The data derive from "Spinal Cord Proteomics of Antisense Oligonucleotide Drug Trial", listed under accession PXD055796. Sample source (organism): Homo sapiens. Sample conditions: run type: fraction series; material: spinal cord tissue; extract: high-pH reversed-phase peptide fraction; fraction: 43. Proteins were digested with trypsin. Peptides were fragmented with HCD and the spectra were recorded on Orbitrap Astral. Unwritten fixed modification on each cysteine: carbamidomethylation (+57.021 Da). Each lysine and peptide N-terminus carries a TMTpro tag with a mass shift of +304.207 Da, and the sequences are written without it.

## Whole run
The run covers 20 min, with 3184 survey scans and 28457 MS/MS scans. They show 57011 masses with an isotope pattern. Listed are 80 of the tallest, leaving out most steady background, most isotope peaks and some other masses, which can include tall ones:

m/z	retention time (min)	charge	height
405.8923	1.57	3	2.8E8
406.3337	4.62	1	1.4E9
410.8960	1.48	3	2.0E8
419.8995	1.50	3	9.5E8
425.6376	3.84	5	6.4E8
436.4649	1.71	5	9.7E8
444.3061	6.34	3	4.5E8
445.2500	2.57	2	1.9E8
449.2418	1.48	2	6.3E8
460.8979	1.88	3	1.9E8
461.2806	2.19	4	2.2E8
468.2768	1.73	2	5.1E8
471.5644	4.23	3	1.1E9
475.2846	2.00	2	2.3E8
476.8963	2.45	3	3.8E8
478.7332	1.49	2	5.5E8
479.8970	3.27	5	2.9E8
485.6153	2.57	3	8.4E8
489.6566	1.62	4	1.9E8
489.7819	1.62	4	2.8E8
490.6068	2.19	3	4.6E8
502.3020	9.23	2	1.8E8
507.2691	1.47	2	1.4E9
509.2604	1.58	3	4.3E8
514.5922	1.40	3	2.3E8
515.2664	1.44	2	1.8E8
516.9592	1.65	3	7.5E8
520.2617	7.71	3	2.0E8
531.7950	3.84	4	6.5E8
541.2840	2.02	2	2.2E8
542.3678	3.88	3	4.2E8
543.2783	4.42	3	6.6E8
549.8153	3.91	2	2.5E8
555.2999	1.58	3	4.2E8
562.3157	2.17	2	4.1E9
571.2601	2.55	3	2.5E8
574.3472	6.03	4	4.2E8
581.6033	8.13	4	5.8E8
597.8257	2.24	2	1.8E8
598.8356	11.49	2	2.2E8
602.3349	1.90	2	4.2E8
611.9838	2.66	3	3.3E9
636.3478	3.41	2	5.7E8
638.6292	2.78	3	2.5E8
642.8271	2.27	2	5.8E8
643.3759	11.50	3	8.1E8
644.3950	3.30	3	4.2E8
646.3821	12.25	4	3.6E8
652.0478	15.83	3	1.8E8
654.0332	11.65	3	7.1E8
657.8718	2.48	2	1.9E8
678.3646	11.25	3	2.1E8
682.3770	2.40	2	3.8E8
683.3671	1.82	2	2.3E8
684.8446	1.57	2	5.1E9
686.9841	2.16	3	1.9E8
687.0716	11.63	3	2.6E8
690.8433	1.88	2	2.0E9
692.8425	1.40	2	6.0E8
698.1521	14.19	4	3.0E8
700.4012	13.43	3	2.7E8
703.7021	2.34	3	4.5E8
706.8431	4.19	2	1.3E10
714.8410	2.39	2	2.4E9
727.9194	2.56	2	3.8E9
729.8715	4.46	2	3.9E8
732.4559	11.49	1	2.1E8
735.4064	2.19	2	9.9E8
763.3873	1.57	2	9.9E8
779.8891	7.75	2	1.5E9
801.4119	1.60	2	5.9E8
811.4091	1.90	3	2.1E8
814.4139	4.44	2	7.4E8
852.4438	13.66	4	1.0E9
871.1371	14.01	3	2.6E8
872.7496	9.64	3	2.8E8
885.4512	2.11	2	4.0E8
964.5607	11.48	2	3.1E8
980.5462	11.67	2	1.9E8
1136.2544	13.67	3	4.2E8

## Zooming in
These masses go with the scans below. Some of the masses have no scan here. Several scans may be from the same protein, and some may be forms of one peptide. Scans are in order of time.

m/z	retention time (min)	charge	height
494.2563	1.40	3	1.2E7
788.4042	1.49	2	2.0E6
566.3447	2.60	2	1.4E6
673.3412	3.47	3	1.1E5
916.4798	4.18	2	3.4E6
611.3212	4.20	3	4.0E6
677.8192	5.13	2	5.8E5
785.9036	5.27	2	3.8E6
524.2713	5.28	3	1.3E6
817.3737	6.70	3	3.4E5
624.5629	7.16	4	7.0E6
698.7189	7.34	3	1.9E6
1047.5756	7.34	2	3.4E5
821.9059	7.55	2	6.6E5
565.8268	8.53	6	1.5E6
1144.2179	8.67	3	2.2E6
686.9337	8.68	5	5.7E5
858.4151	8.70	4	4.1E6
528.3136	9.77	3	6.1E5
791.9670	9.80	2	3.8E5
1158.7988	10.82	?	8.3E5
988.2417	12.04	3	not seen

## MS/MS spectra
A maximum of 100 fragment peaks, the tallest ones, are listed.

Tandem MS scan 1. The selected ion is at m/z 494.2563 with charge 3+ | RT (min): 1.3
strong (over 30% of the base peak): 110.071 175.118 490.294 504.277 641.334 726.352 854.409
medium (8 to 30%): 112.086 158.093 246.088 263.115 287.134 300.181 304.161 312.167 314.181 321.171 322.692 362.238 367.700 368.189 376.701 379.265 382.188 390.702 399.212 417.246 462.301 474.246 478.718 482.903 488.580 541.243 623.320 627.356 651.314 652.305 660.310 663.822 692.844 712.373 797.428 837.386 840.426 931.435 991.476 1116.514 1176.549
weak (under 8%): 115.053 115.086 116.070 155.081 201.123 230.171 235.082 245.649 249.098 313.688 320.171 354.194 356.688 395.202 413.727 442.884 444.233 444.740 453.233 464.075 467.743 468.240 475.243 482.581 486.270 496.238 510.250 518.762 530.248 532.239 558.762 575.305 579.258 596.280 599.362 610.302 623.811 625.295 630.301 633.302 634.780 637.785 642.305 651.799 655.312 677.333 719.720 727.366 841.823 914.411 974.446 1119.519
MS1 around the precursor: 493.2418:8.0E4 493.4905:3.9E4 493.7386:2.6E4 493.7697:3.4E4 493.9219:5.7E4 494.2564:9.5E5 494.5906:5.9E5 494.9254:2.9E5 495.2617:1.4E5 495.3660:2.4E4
Fragment annotation: [(112.086, "R-NH3 immonium"), (158.093, "y1-NH3+"), (175.118, "y1+"), (362.238, "b1+"), (462.301, "a3+"), (486.270, "b8++"), (488.580, "parent-NH3+++"), (490.294, "b3+"), (496.238, "y9++"), (837.386, "y7+"), (974.446, "y9-NH3+"), (991.476, "y9+"), (1119.519, "y11+")]
What it could be:
* GGAPGNRGGYN[Deamidated]R, probability 0.30

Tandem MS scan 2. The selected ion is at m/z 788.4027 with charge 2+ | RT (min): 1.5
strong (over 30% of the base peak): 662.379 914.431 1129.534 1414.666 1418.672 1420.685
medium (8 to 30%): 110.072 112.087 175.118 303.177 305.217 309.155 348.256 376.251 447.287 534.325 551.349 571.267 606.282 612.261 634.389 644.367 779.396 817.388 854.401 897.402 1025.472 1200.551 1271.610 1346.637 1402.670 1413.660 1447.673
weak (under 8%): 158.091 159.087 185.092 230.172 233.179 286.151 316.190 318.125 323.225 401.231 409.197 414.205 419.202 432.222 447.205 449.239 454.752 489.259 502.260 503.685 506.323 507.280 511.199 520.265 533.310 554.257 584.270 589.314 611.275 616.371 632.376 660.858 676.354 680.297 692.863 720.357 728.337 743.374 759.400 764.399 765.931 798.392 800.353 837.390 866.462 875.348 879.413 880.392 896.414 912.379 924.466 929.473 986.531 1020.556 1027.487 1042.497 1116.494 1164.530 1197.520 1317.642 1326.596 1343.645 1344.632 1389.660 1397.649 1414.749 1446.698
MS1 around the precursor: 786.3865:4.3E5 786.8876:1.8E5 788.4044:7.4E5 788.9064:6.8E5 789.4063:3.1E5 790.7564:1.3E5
Fragment annotation: [(112.087, "R-NH3 immonium"), (158.091, "y1-NH3+"), (175.118, "y1+"), (286.151, "y3-NH3+"), (303.177, "y3+"), (309.155, "internal-PPN"), (348.256, "a1+"), (376.251, "b1+"), (409.197, "y8++"), (414.205, "y4-H2O+"), (432.222, "y4+"), (447.287, "b2+"), (506.323, "a3+"), (534.325, "b3+"), (606.282, "y6+"), (612.261, "internal-PPNSSE"), (634.389, "a4+"), (644.367, "b4-H2O+"), (662.379, "b4+"), (779.396, "parent-H2O++"), (800.353, "y8-NH3+"), (817.388, "y8+"), (896.414, "y9-H2O+"), (897.402, "y9-NH3+"), (914.431, "y9+"), (1025.472, "y10-NH3+"), (1042.497, "y10+"), (1129.534, "y11+"), (1200.551, "y12+")]
What it could be:
* AASQPPNSSEAGR, probability 0.99

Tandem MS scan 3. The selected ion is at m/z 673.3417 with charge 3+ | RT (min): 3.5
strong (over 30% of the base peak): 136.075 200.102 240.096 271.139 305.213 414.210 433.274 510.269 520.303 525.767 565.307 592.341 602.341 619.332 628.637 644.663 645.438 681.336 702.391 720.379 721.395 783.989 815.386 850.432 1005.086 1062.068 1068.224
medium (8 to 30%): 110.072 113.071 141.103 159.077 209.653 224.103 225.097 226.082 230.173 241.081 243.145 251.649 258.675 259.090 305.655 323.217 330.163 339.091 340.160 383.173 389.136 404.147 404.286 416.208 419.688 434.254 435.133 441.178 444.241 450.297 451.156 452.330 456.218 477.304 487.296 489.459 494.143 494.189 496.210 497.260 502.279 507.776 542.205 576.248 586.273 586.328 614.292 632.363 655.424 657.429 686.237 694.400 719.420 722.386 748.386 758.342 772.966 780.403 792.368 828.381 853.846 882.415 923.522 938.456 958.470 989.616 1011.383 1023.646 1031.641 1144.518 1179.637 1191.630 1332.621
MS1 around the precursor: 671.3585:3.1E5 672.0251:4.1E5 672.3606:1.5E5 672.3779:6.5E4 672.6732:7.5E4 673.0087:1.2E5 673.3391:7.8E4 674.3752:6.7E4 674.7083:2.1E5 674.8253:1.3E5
Fragment annotation: no assignments
What it could be: no confident match

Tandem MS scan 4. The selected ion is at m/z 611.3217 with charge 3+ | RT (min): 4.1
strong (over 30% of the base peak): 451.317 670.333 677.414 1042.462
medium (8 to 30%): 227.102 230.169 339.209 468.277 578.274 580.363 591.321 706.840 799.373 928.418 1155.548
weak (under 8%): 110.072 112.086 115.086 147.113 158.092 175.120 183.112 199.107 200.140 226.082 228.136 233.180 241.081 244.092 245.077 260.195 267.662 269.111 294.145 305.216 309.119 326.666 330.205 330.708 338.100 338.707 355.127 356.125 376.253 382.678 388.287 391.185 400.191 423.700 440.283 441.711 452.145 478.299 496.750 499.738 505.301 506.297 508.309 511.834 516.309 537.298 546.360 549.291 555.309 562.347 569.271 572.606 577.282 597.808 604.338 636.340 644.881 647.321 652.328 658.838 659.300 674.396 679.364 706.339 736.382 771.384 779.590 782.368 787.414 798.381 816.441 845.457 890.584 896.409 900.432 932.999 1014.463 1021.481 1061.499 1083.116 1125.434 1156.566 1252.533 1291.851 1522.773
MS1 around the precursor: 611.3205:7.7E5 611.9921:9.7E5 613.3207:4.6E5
Fragment annotation: [(199.107, "internal-PE-CO"), (226.082, "internal-EN-H2O"), (227.102, "internal-PE"), (244.092, "internal-EN"), (245.077, "internal-DE"), (305.216, "tag ion"), (330.205, "y3-H2O++"), (339.209, "y3++"), (440.283, "a1+"), (451.317, "y1+"), (468.277, "b1+"), (537.298, "b2-H2O+"), (555.309, "b2+"), (562.347, "y2-H2O+"), (580.363, "y2+"), (652.328, "b3-H2O+"), (670.333, "b3+"), (677.414, "y3+"), (771.384, "a4+"), (799.373, "b4+"), (928.418, "b5+"), (1014.463, "a6+"), (1042.462, "b6+"), (1155.548, "b7+")]
What it could be:
* YSDEENLPEK, probability 0.99

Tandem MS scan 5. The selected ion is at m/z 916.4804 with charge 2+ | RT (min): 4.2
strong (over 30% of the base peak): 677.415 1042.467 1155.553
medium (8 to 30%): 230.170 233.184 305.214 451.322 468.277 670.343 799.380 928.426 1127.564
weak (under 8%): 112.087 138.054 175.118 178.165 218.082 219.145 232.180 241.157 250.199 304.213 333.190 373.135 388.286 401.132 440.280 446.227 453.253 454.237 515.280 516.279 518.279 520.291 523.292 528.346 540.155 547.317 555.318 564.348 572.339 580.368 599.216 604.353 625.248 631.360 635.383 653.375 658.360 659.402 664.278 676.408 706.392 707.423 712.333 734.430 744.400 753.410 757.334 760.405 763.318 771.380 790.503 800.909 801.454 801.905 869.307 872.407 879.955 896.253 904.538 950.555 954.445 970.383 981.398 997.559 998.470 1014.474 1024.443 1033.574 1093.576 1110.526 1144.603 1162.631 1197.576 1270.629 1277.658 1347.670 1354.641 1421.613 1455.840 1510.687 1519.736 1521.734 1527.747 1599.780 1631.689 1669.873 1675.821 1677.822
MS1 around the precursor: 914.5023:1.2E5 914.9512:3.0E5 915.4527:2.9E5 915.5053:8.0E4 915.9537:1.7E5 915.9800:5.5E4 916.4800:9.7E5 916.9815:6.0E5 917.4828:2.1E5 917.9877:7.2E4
The same neutral mass as scan 4, in a different charge state and at about the same time. Recurring here: that scan's b3+, b4+, b5+, b6+, b7+, y1+, y2+ and y3+.
Fragment annotation: [(305.214, "tag ion"), (373.135, "internal-EEN"), (440.280, "a1+"), (451.322, "y1+"), (468.277, "b1+"), (555.318, "b2+"), (580.368, "y2+"), (659.402, "y3-H2O+"), (670.343, "b3+"), (677.415, "y3+"), (790.503, "y4+"), (799.380, "b4+"), (904.538, "y5+"), (928.426, "b5+"), (1014.474, "a6+"), (1024.443, "b6-H2O+"), (1033.574, "y6+"), (1042.467, "b6+"), (1127.564, "a7+"), (1155.553, "b7+"), (1162.631, "y7+"), (1277.658, "y8+"), (1347.670, "y9-NH3+")]
What it could be:
* YSDEENLPEK, probability 0.99

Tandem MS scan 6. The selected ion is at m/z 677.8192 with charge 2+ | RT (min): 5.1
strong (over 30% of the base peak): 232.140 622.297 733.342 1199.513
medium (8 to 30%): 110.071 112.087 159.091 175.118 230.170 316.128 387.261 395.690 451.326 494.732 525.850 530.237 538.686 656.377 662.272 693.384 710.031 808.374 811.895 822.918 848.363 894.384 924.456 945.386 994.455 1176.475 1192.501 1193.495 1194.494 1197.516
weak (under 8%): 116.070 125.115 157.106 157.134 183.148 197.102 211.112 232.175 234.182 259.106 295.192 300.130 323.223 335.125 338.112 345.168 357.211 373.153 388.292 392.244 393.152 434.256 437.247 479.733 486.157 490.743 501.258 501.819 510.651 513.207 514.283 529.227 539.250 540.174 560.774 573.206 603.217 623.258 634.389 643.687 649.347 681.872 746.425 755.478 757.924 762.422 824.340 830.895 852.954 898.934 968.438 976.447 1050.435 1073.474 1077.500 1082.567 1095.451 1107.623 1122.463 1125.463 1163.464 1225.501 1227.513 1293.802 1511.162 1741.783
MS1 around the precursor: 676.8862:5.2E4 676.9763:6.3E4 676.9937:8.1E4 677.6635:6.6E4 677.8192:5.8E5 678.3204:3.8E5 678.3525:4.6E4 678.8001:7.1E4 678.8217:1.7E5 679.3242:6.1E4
Fragment annotation: [(112.087, "R-NH3 immonium"), (157.106, "y1-H2O+"), (159.091, "W immonium"), (175.118, "y1+"), (232.140, "y2+"), (392.244, "b1+"), (530.237, "y4-NH3+"), (603.217, "internal-DDWW"), (622.297, "b3+"), (733.342, "y5+"), (808.374, "b4+"), (848.363, "y6+"), (945.386, "y7-H2O+"), (976.447, "b5-H2O+"), (994.455, "b5+")]
What it could be:
* SDDWWEGR, probability 0.99

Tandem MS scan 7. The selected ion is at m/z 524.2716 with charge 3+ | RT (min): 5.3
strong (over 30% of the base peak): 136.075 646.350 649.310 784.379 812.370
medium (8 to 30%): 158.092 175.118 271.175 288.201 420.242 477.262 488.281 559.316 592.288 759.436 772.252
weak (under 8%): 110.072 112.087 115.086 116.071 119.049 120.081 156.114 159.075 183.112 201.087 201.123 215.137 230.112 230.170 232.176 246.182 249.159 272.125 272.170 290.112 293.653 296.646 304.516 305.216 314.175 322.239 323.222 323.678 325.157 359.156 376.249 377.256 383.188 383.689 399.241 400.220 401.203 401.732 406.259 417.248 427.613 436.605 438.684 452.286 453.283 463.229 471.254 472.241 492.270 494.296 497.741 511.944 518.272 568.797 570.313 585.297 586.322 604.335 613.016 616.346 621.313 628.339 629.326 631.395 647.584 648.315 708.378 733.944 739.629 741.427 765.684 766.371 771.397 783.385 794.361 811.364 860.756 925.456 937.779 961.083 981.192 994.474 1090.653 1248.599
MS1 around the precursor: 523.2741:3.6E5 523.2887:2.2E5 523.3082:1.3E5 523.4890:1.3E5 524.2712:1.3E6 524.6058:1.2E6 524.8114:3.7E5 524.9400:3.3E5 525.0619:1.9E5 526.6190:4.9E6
Fragment annotation: [(112.087, "R-NH3 immonium"), (136.075, "Y immonium"), (158.092, "y1-NH3+"), (159.075, "internal-SA"), (175.118, "y1+"), (183.112, "internal-IS-H2O"), (201.087, "internal-AE"), (201.123, "internal-IS"), (230.112, "internal-SAA"), (271.175, "y2-NH3+"), (272.125, "internal-AAE"), (288.201, "y2+"), (305.216, "tag ion"), (323.678, "y6++"), (359.156, "internal-SAAE"), (400.220, "y3-NH3+"), (417.248, "y3+"), (420.242, "b1+"), (471.254, "y4-NH3+"), (477.262, "b2+"), (488.281, "y4+"), (518.272, "parent-H2O+++"), (559.316, "y5+"), (592.288, "b3+"), (621.313, "a4+"), (628.339, "y6-H2O+"), (629.326, "y6-NH3+"), (646.350, "y6+"), (649.310, "b4+"), (741.427, "y7-H2O+"), (759.436, "y7+"), (784.379, "a5+"), (794.361, "b5-H2O+"), (812.370, "b5+"), (925.456, "b6+"), (994.474, "b7-H2O+")]
What it could be:
* DGN[Deamidated]GYISAAELR, probability 0.99

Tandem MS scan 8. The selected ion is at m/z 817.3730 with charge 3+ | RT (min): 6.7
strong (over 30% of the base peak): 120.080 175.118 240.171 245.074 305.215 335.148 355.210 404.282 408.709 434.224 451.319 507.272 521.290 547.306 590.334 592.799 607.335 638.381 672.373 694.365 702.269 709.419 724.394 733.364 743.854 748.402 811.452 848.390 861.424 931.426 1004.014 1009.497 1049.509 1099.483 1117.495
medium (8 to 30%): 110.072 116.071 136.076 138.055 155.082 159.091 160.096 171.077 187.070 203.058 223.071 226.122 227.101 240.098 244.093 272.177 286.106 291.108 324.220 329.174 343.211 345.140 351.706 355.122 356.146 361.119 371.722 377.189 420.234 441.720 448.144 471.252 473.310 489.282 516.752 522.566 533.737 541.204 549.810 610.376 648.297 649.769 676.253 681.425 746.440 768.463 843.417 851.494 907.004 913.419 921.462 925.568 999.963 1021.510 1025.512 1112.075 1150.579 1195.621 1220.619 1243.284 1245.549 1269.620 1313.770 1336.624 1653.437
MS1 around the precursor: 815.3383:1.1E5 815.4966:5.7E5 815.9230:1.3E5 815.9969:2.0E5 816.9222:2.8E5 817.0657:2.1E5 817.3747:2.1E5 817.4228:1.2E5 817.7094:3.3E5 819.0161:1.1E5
Fragment annotation: [(120.080, "F immonium"), (175.118, "y1+"), (305.215, "tag ion"), (335.148, "y2+"), (404.282, "b1+"), (434.224, "y3+"), (473.310, "b2-H2O+"), (533.737, "y9++"), (547.306, "y4+"), (638.381, "b3+"), (681.425, "a4+"), (709.419, "b4+"), (733.364, "y6+"), (848.390, "y7+"), (931.426, "y8-CH4SO+"), (1117.495, "y10-CH4SO+"), (1245.549, "y11-CH4SO+"), (1269.620, "b9+")]
What it could be:
* VSFASTDEQDAM[Oxidation]DGELVCR, probability 0.99

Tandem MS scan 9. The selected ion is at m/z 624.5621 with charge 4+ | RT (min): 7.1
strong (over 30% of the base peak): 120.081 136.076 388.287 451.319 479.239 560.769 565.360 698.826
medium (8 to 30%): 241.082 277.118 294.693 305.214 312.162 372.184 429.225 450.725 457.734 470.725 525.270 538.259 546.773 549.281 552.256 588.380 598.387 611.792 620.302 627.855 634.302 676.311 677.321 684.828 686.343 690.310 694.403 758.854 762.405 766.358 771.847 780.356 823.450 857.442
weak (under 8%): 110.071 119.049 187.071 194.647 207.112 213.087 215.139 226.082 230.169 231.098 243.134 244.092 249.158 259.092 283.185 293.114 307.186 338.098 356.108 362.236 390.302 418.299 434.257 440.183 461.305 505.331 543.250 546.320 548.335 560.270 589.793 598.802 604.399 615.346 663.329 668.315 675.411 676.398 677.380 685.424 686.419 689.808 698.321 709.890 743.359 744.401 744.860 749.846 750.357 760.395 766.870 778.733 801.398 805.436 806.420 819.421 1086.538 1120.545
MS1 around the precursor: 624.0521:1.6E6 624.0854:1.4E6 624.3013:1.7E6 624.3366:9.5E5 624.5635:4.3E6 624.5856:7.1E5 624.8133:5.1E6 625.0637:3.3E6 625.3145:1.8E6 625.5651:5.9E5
Fragment annotation: [(110.071, "H immonium"), (120.081, "F immonium"), (136.076, "Y immonium"), (215.139, "internal-IE-CO"), (226.082, "internal-EN-H2O"), (231.098, "internal-EE-CO"), (241.082, "internal-EE-H2O"), (243.134, "internal-IE"), (244.092, "internal-EN"), (259.092, "internal-EE"), (277.118, "internal-FE"), (283.185, "y2++"), (293.114, "internal-EY"), (305.214, "tag ion"), (372.184, "b4++"), (434.257, "b1+"), (440.183, "internal-YFE"), (450.725, "b5++"), (451.319, "y1+"), (470.725, "b6-NH3++"), (479.239, "b6++"), (548.335, "y2-NH3+"), (549.281, "b2+"), (552.256, "b7-NH3++"), (560.769, "b7++"), (565.360, "y2+"), (620.302, "parent-NH3++++"), (634.302, "b8++"), (676.398, "y3-H2O+"), (677.380, "y3-NH3+"), (686.343, "b3+"), (689.808, "b9-H2O++"), (690.310, "b9-NH3++"), (694.403, "y3+"), (698.826, "b9++"), (743.359, "b4+"), (771.847, "b10-NH3++"), (780.356, "b10++"), (805.436, "y4-H2O+"), (806.420, "y4-NH3+"), (823.450, "y4+"), (1120.545, "b7+")]
What it could be:
* EDHGR[Deamidated]GYFEYIEENK, probability 0.90

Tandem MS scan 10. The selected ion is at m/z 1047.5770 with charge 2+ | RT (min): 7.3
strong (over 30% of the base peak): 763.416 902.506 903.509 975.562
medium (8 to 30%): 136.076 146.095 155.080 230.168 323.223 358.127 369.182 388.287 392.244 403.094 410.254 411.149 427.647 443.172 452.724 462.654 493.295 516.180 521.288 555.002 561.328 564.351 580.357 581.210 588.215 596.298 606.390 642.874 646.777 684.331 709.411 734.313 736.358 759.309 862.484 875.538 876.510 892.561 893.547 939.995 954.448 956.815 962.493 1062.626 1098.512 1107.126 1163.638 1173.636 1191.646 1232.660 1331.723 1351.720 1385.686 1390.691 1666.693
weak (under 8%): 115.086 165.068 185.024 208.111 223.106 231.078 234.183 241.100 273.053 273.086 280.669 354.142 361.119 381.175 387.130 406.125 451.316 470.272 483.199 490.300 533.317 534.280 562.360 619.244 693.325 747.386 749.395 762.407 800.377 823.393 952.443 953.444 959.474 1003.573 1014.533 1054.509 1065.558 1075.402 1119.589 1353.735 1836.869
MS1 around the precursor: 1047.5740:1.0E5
Fragment annotation: [(392.244, "b1+"), (451.316, "y1+"), (493.295, "a2+"), (521.288, "b2+"), (562.360, "y2-H2O+"), (580.357, "y2+"), (606.390, "a3+"), (709.411, "y3+"), (763.416, "b4+"), (862.484, "b5+"), (903.509, "y5+"), (975.562, "b6+"), (1014.533, "y6-H2O+"), (1119.589, "y7+"), (1163.638, "a8+"), (1173.636, "b8-H2O+"), (1191.646, "b8+"), (1232.660, "y8+"), (1331.723, "y9+")]
What it could be:
* SEIEVISEPPEEK, probability 0.99

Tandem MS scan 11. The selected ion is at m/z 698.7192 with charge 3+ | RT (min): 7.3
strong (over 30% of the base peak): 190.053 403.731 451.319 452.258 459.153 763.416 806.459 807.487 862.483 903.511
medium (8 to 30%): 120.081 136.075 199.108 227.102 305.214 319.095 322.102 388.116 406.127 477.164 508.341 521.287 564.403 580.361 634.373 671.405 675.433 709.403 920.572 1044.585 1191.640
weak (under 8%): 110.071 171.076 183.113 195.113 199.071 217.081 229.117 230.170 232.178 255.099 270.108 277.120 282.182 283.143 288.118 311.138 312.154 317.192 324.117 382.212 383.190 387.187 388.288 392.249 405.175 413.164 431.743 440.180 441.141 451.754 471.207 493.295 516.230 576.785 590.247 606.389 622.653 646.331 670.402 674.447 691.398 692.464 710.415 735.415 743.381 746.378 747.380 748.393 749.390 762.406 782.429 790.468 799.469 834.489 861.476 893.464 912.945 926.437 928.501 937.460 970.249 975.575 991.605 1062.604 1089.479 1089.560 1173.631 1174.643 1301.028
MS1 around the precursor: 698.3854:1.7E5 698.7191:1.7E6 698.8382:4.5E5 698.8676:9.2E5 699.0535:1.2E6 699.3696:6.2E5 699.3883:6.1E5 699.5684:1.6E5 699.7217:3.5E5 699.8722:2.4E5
The same neutral mass as scan 10, at another charge and at about the same time. The peaks in common include scan 10's b4+, b5+, b6+, b8+, y1+, y2+, y3+ and y5+.
Fragment annotation: [(195.113, "internal-PP"), (199.071, "internal-SE-H2O"), (199.108, "internal-EP-CO"), (217.081, "internal-SE"), (227.102, "internal-EP"), (229.117, "internal-EV"), (305.214, "tag ion"), (392.249, "b1+"), (403.731, "y4++"), (451.319, "y1+"), (452.258, "y5++"), (493.295, "a2+"), (521.287, "b2+"), (580.361, "y2+"), (634.373, "b3+"), (691.398, "y3-H2O+"), (709.403, "y3+"), (735.415, "a4+"), (763.416, "b4+"), (806.459, "y4+"), (834.489, "a5+"), (862.483, "b5+"), (903.511, "y5+"), (975.575, "b6+"), (1044.585, "b7-H2O+"), (1062.604, "b7+"), (1173.631, "b8-H2O+"), (1174.643, "b8-H2O+ M+1"), (1191.640, "b8+")]
What it could be:
* SEIEVISEPPEEK, probability 0.99

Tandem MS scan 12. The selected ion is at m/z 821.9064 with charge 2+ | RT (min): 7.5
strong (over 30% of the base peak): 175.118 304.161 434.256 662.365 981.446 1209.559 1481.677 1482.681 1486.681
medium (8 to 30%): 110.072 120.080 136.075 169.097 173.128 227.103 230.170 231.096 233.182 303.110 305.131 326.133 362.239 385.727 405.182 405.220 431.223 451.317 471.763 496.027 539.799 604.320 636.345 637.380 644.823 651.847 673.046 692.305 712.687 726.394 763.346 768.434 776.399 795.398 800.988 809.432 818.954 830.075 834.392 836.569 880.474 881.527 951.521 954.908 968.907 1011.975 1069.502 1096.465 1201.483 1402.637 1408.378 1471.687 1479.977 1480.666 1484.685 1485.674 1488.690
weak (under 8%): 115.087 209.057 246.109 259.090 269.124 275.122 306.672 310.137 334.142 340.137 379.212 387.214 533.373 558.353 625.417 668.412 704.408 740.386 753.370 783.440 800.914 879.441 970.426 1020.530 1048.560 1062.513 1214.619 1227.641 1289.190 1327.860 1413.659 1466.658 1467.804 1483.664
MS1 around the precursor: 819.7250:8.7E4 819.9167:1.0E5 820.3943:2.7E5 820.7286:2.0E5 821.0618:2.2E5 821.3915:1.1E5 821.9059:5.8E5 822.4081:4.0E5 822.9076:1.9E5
Fragment annotation: [(120.080, "F immonium"), (175.118, "y1+"), (303.110, "internal-AAC"), (304.161, "y2+"), (334.142, "internal-DFA"), (434.256, "b1+"), (662.365, "b3+"), (692.305, "y5+"), (763.346, "y6+"), (809.432, "b4+"), (834.392, "y7+"), (880.474, "b5+"), (951.521, "b6+"), (981.446, "y8+"), (1096.465, "y9+"), (1209.559, "y10+")]
What it could be:
* ELDFAACVEER, probability 0.99

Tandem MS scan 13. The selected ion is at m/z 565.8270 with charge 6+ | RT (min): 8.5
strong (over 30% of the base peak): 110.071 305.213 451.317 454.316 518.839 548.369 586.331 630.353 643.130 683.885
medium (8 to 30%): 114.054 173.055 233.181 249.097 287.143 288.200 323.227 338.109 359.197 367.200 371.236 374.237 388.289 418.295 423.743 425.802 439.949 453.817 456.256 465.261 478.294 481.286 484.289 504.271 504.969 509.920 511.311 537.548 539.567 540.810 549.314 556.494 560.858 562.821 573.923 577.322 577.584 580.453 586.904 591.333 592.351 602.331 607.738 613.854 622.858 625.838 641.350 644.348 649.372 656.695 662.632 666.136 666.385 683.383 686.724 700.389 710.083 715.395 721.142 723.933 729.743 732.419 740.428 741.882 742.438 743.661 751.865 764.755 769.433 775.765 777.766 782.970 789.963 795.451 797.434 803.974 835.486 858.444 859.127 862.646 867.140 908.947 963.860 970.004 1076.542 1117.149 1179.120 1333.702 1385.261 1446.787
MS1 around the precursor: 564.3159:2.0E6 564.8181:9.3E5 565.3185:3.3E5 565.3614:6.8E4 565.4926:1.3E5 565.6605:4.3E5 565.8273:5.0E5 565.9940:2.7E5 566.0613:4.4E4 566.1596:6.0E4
Fragment annotation: no assignments
What it could be: no reliable match

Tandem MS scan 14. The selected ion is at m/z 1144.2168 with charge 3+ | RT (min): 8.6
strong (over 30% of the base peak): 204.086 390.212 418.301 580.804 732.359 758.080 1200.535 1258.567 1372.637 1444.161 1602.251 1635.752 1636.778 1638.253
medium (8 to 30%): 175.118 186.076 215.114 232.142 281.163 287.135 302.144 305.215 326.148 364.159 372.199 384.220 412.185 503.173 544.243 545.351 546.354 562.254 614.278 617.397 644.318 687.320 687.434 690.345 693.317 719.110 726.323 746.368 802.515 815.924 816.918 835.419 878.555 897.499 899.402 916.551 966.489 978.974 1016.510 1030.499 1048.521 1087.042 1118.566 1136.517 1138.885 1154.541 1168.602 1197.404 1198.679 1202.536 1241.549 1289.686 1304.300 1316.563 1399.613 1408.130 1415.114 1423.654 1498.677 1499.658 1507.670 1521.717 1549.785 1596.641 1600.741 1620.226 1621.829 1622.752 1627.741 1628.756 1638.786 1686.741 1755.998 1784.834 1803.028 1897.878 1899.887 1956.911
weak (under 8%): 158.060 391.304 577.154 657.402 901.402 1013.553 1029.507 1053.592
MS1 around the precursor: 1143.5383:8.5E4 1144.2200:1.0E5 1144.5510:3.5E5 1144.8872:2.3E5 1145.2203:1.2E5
Fragment annotation: [(175.118, "y1+"), (215.114, "y2-NH3+"), (232.142, "y2+"), (305.215, "tag ion"), (372.199, "y4-H2O+"), (384.220, "internal-QAAL"), (390.212, "y4+"), (418.301, "b1+"), (544.243, "y6-H2O+"), (546.354, "b2+"), (562.254, "y6+"), (617.397, "b3+"), (732.359, "y8+"), (815.924, "b13++"), (916.551, "b6+"), (978.974, "y20++"), (1013.553, "b7-H2O+"), (1029.507, "y11-H2O+"), (1030.499, "y11-NH3+"), (1200.535, "y25++"), (1258.567, "y14-NH3+"), (1372.637, "y15+"), (1498.677, "y31-NH3++"), (1620.226, "b31-NH3++"), (1628.756, "b31++"), (1686.741, "y18-NH3+"), (1956.911, "y20+")]
What it could be:
* LQAALDDEEAGGRPAMEPGNGSLDLGGDSAGR, probability 0.90

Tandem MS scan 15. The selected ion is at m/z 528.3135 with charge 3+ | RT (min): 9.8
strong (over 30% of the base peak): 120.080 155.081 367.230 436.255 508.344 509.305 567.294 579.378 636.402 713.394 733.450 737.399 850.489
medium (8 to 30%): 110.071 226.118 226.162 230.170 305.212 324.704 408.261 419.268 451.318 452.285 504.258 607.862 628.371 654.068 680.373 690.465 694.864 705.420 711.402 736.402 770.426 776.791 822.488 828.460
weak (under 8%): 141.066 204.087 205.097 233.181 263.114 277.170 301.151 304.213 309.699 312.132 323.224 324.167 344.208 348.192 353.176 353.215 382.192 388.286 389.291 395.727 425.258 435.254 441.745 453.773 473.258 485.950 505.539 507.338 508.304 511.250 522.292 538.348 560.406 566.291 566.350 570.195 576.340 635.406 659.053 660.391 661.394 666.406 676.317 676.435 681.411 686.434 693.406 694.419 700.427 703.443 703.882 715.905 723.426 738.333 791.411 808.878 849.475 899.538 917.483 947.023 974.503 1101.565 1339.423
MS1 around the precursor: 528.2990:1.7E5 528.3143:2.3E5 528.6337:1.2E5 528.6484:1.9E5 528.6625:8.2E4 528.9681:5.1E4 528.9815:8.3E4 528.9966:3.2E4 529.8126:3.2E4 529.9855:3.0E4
Fragment annotation: [(155.081, "internal-PG"), (226.118, "internal-PGA"), (226.162, "y1++"), (305.212, "tag ion"), (367.230, "y5++"), (408.261, "a1+"), (436.255, "b1+"), (451.318, "y1+"), (452.285, "y7++"), (508.344, "y2+"), (567.294, "b2+"), (579.378, "y3+"), (636.402, "y4+"), (680.373, "b3+"), (733.450, "y5+"), (737.399, "b4+"), (822.488, "a5+"), (850.489, "b5+")]
What it could be:
* MMIGLPGAGK, probability 0.99

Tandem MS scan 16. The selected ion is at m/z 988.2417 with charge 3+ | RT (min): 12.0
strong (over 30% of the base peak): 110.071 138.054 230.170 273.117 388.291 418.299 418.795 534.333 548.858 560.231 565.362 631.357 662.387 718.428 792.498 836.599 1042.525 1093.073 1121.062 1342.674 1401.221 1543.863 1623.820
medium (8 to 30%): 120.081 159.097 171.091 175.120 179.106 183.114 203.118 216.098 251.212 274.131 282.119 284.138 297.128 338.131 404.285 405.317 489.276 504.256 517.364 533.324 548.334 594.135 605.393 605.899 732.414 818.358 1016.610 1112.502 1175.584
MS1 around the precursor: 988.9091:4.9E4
Fragment annotation: [(120.081, "F immonium"), (404.285, "b1+"), (418.795, "b2++"), (548.334, "y2-NH3+"), (548.858, "b4++"), (565.362, "y2+"), (605.393, "b5++"), (662.387, "y3-NH3+"), (792.498, "y4+"), (836.599, "b2+"), (1623.820, "y13-NH3+")]
What it could be:
* VKPYIIDLGSGNGTFLNNK, probability 0.75

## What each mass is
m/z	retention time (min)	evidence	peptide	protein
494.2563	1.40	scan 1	GGAPGNRGGYN[Deamidated]R (only a guess)	HNRNPU, if the peptide is right
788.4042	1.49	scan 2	AASQPPNSSEAGR	EVL
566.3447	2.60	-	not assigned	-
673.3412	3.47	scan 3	not assigned	-
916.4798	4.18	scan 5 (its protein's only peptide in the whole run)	YSDEENLPEK	AIF1L (rests on one peptide)
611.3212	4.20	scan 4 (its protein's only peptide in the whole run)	YSDEENLPEK	AIF1L (rests on one peptide)
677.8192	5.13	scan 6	SDDWWEGR	SRGAP2
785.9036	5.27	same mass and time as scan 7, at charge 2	DGN[Deamidated]GYISAAELR	CALM1
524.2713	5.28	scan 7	DGN[Deamidated]GYISAAELR	CALM1
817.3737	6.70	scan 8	VSFASTDEQDAM[Oxidation]DGELVCR	XPO7
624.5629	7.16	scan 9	EDHGR[Deamidated]GYFEYIEENK	HNRNPU
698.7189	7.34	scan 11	SEIEVISEPPEEK	SRGAP2
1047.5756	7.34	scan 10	SEIEVISEPPEEK	SRGAP2
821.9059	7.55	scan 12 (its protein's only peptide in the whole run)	ELDFAACVEER	SYBU (rests on one peptide)
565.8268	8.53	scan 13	not assigned	-
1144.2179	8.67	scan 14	LQAALDDEEAGGRPAMEPGNGSLDLGGDSAGR	HNRNPU
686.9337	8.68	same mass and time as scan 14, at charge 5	LQAALDDEEAGGRPAMEPGNGSLDLGGDSAGR	HNRNPU
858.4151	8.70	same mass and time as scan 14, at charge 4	LQAALDDEEAGGRPAMEPGNGSLDLGGDSAGR	HNRNPU
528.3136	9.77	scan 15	MMIGLPGAGK	HNRNPU
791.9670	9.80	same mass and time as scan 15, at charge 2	MMIGLPGAGK	HNRNPU
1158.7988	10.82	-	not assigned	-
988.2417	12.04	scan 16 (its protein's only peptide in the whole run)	VKPYIIDLGSGNGTFLNNK (uncertain)	SNIP1, if the peptide is right (rests on one peptide)

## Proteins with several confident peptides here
- Scans 6, 10 and 11: 2 peptides of SLIT-ROBO Rho GTPase-activating protein 2 (SRGAP2, O75044). These scans cover residues 762-769 and 799-811 of its 1071 residues.
- Scans 9, 14 and 15: 3 peptides of Heterogeneous nuclear ribonucleoprotein U (HNRNPU, Q00839). These scans cover residues 38-69, 251-265 and 501-510 of its 825 residues. Scan 1 may belong here too.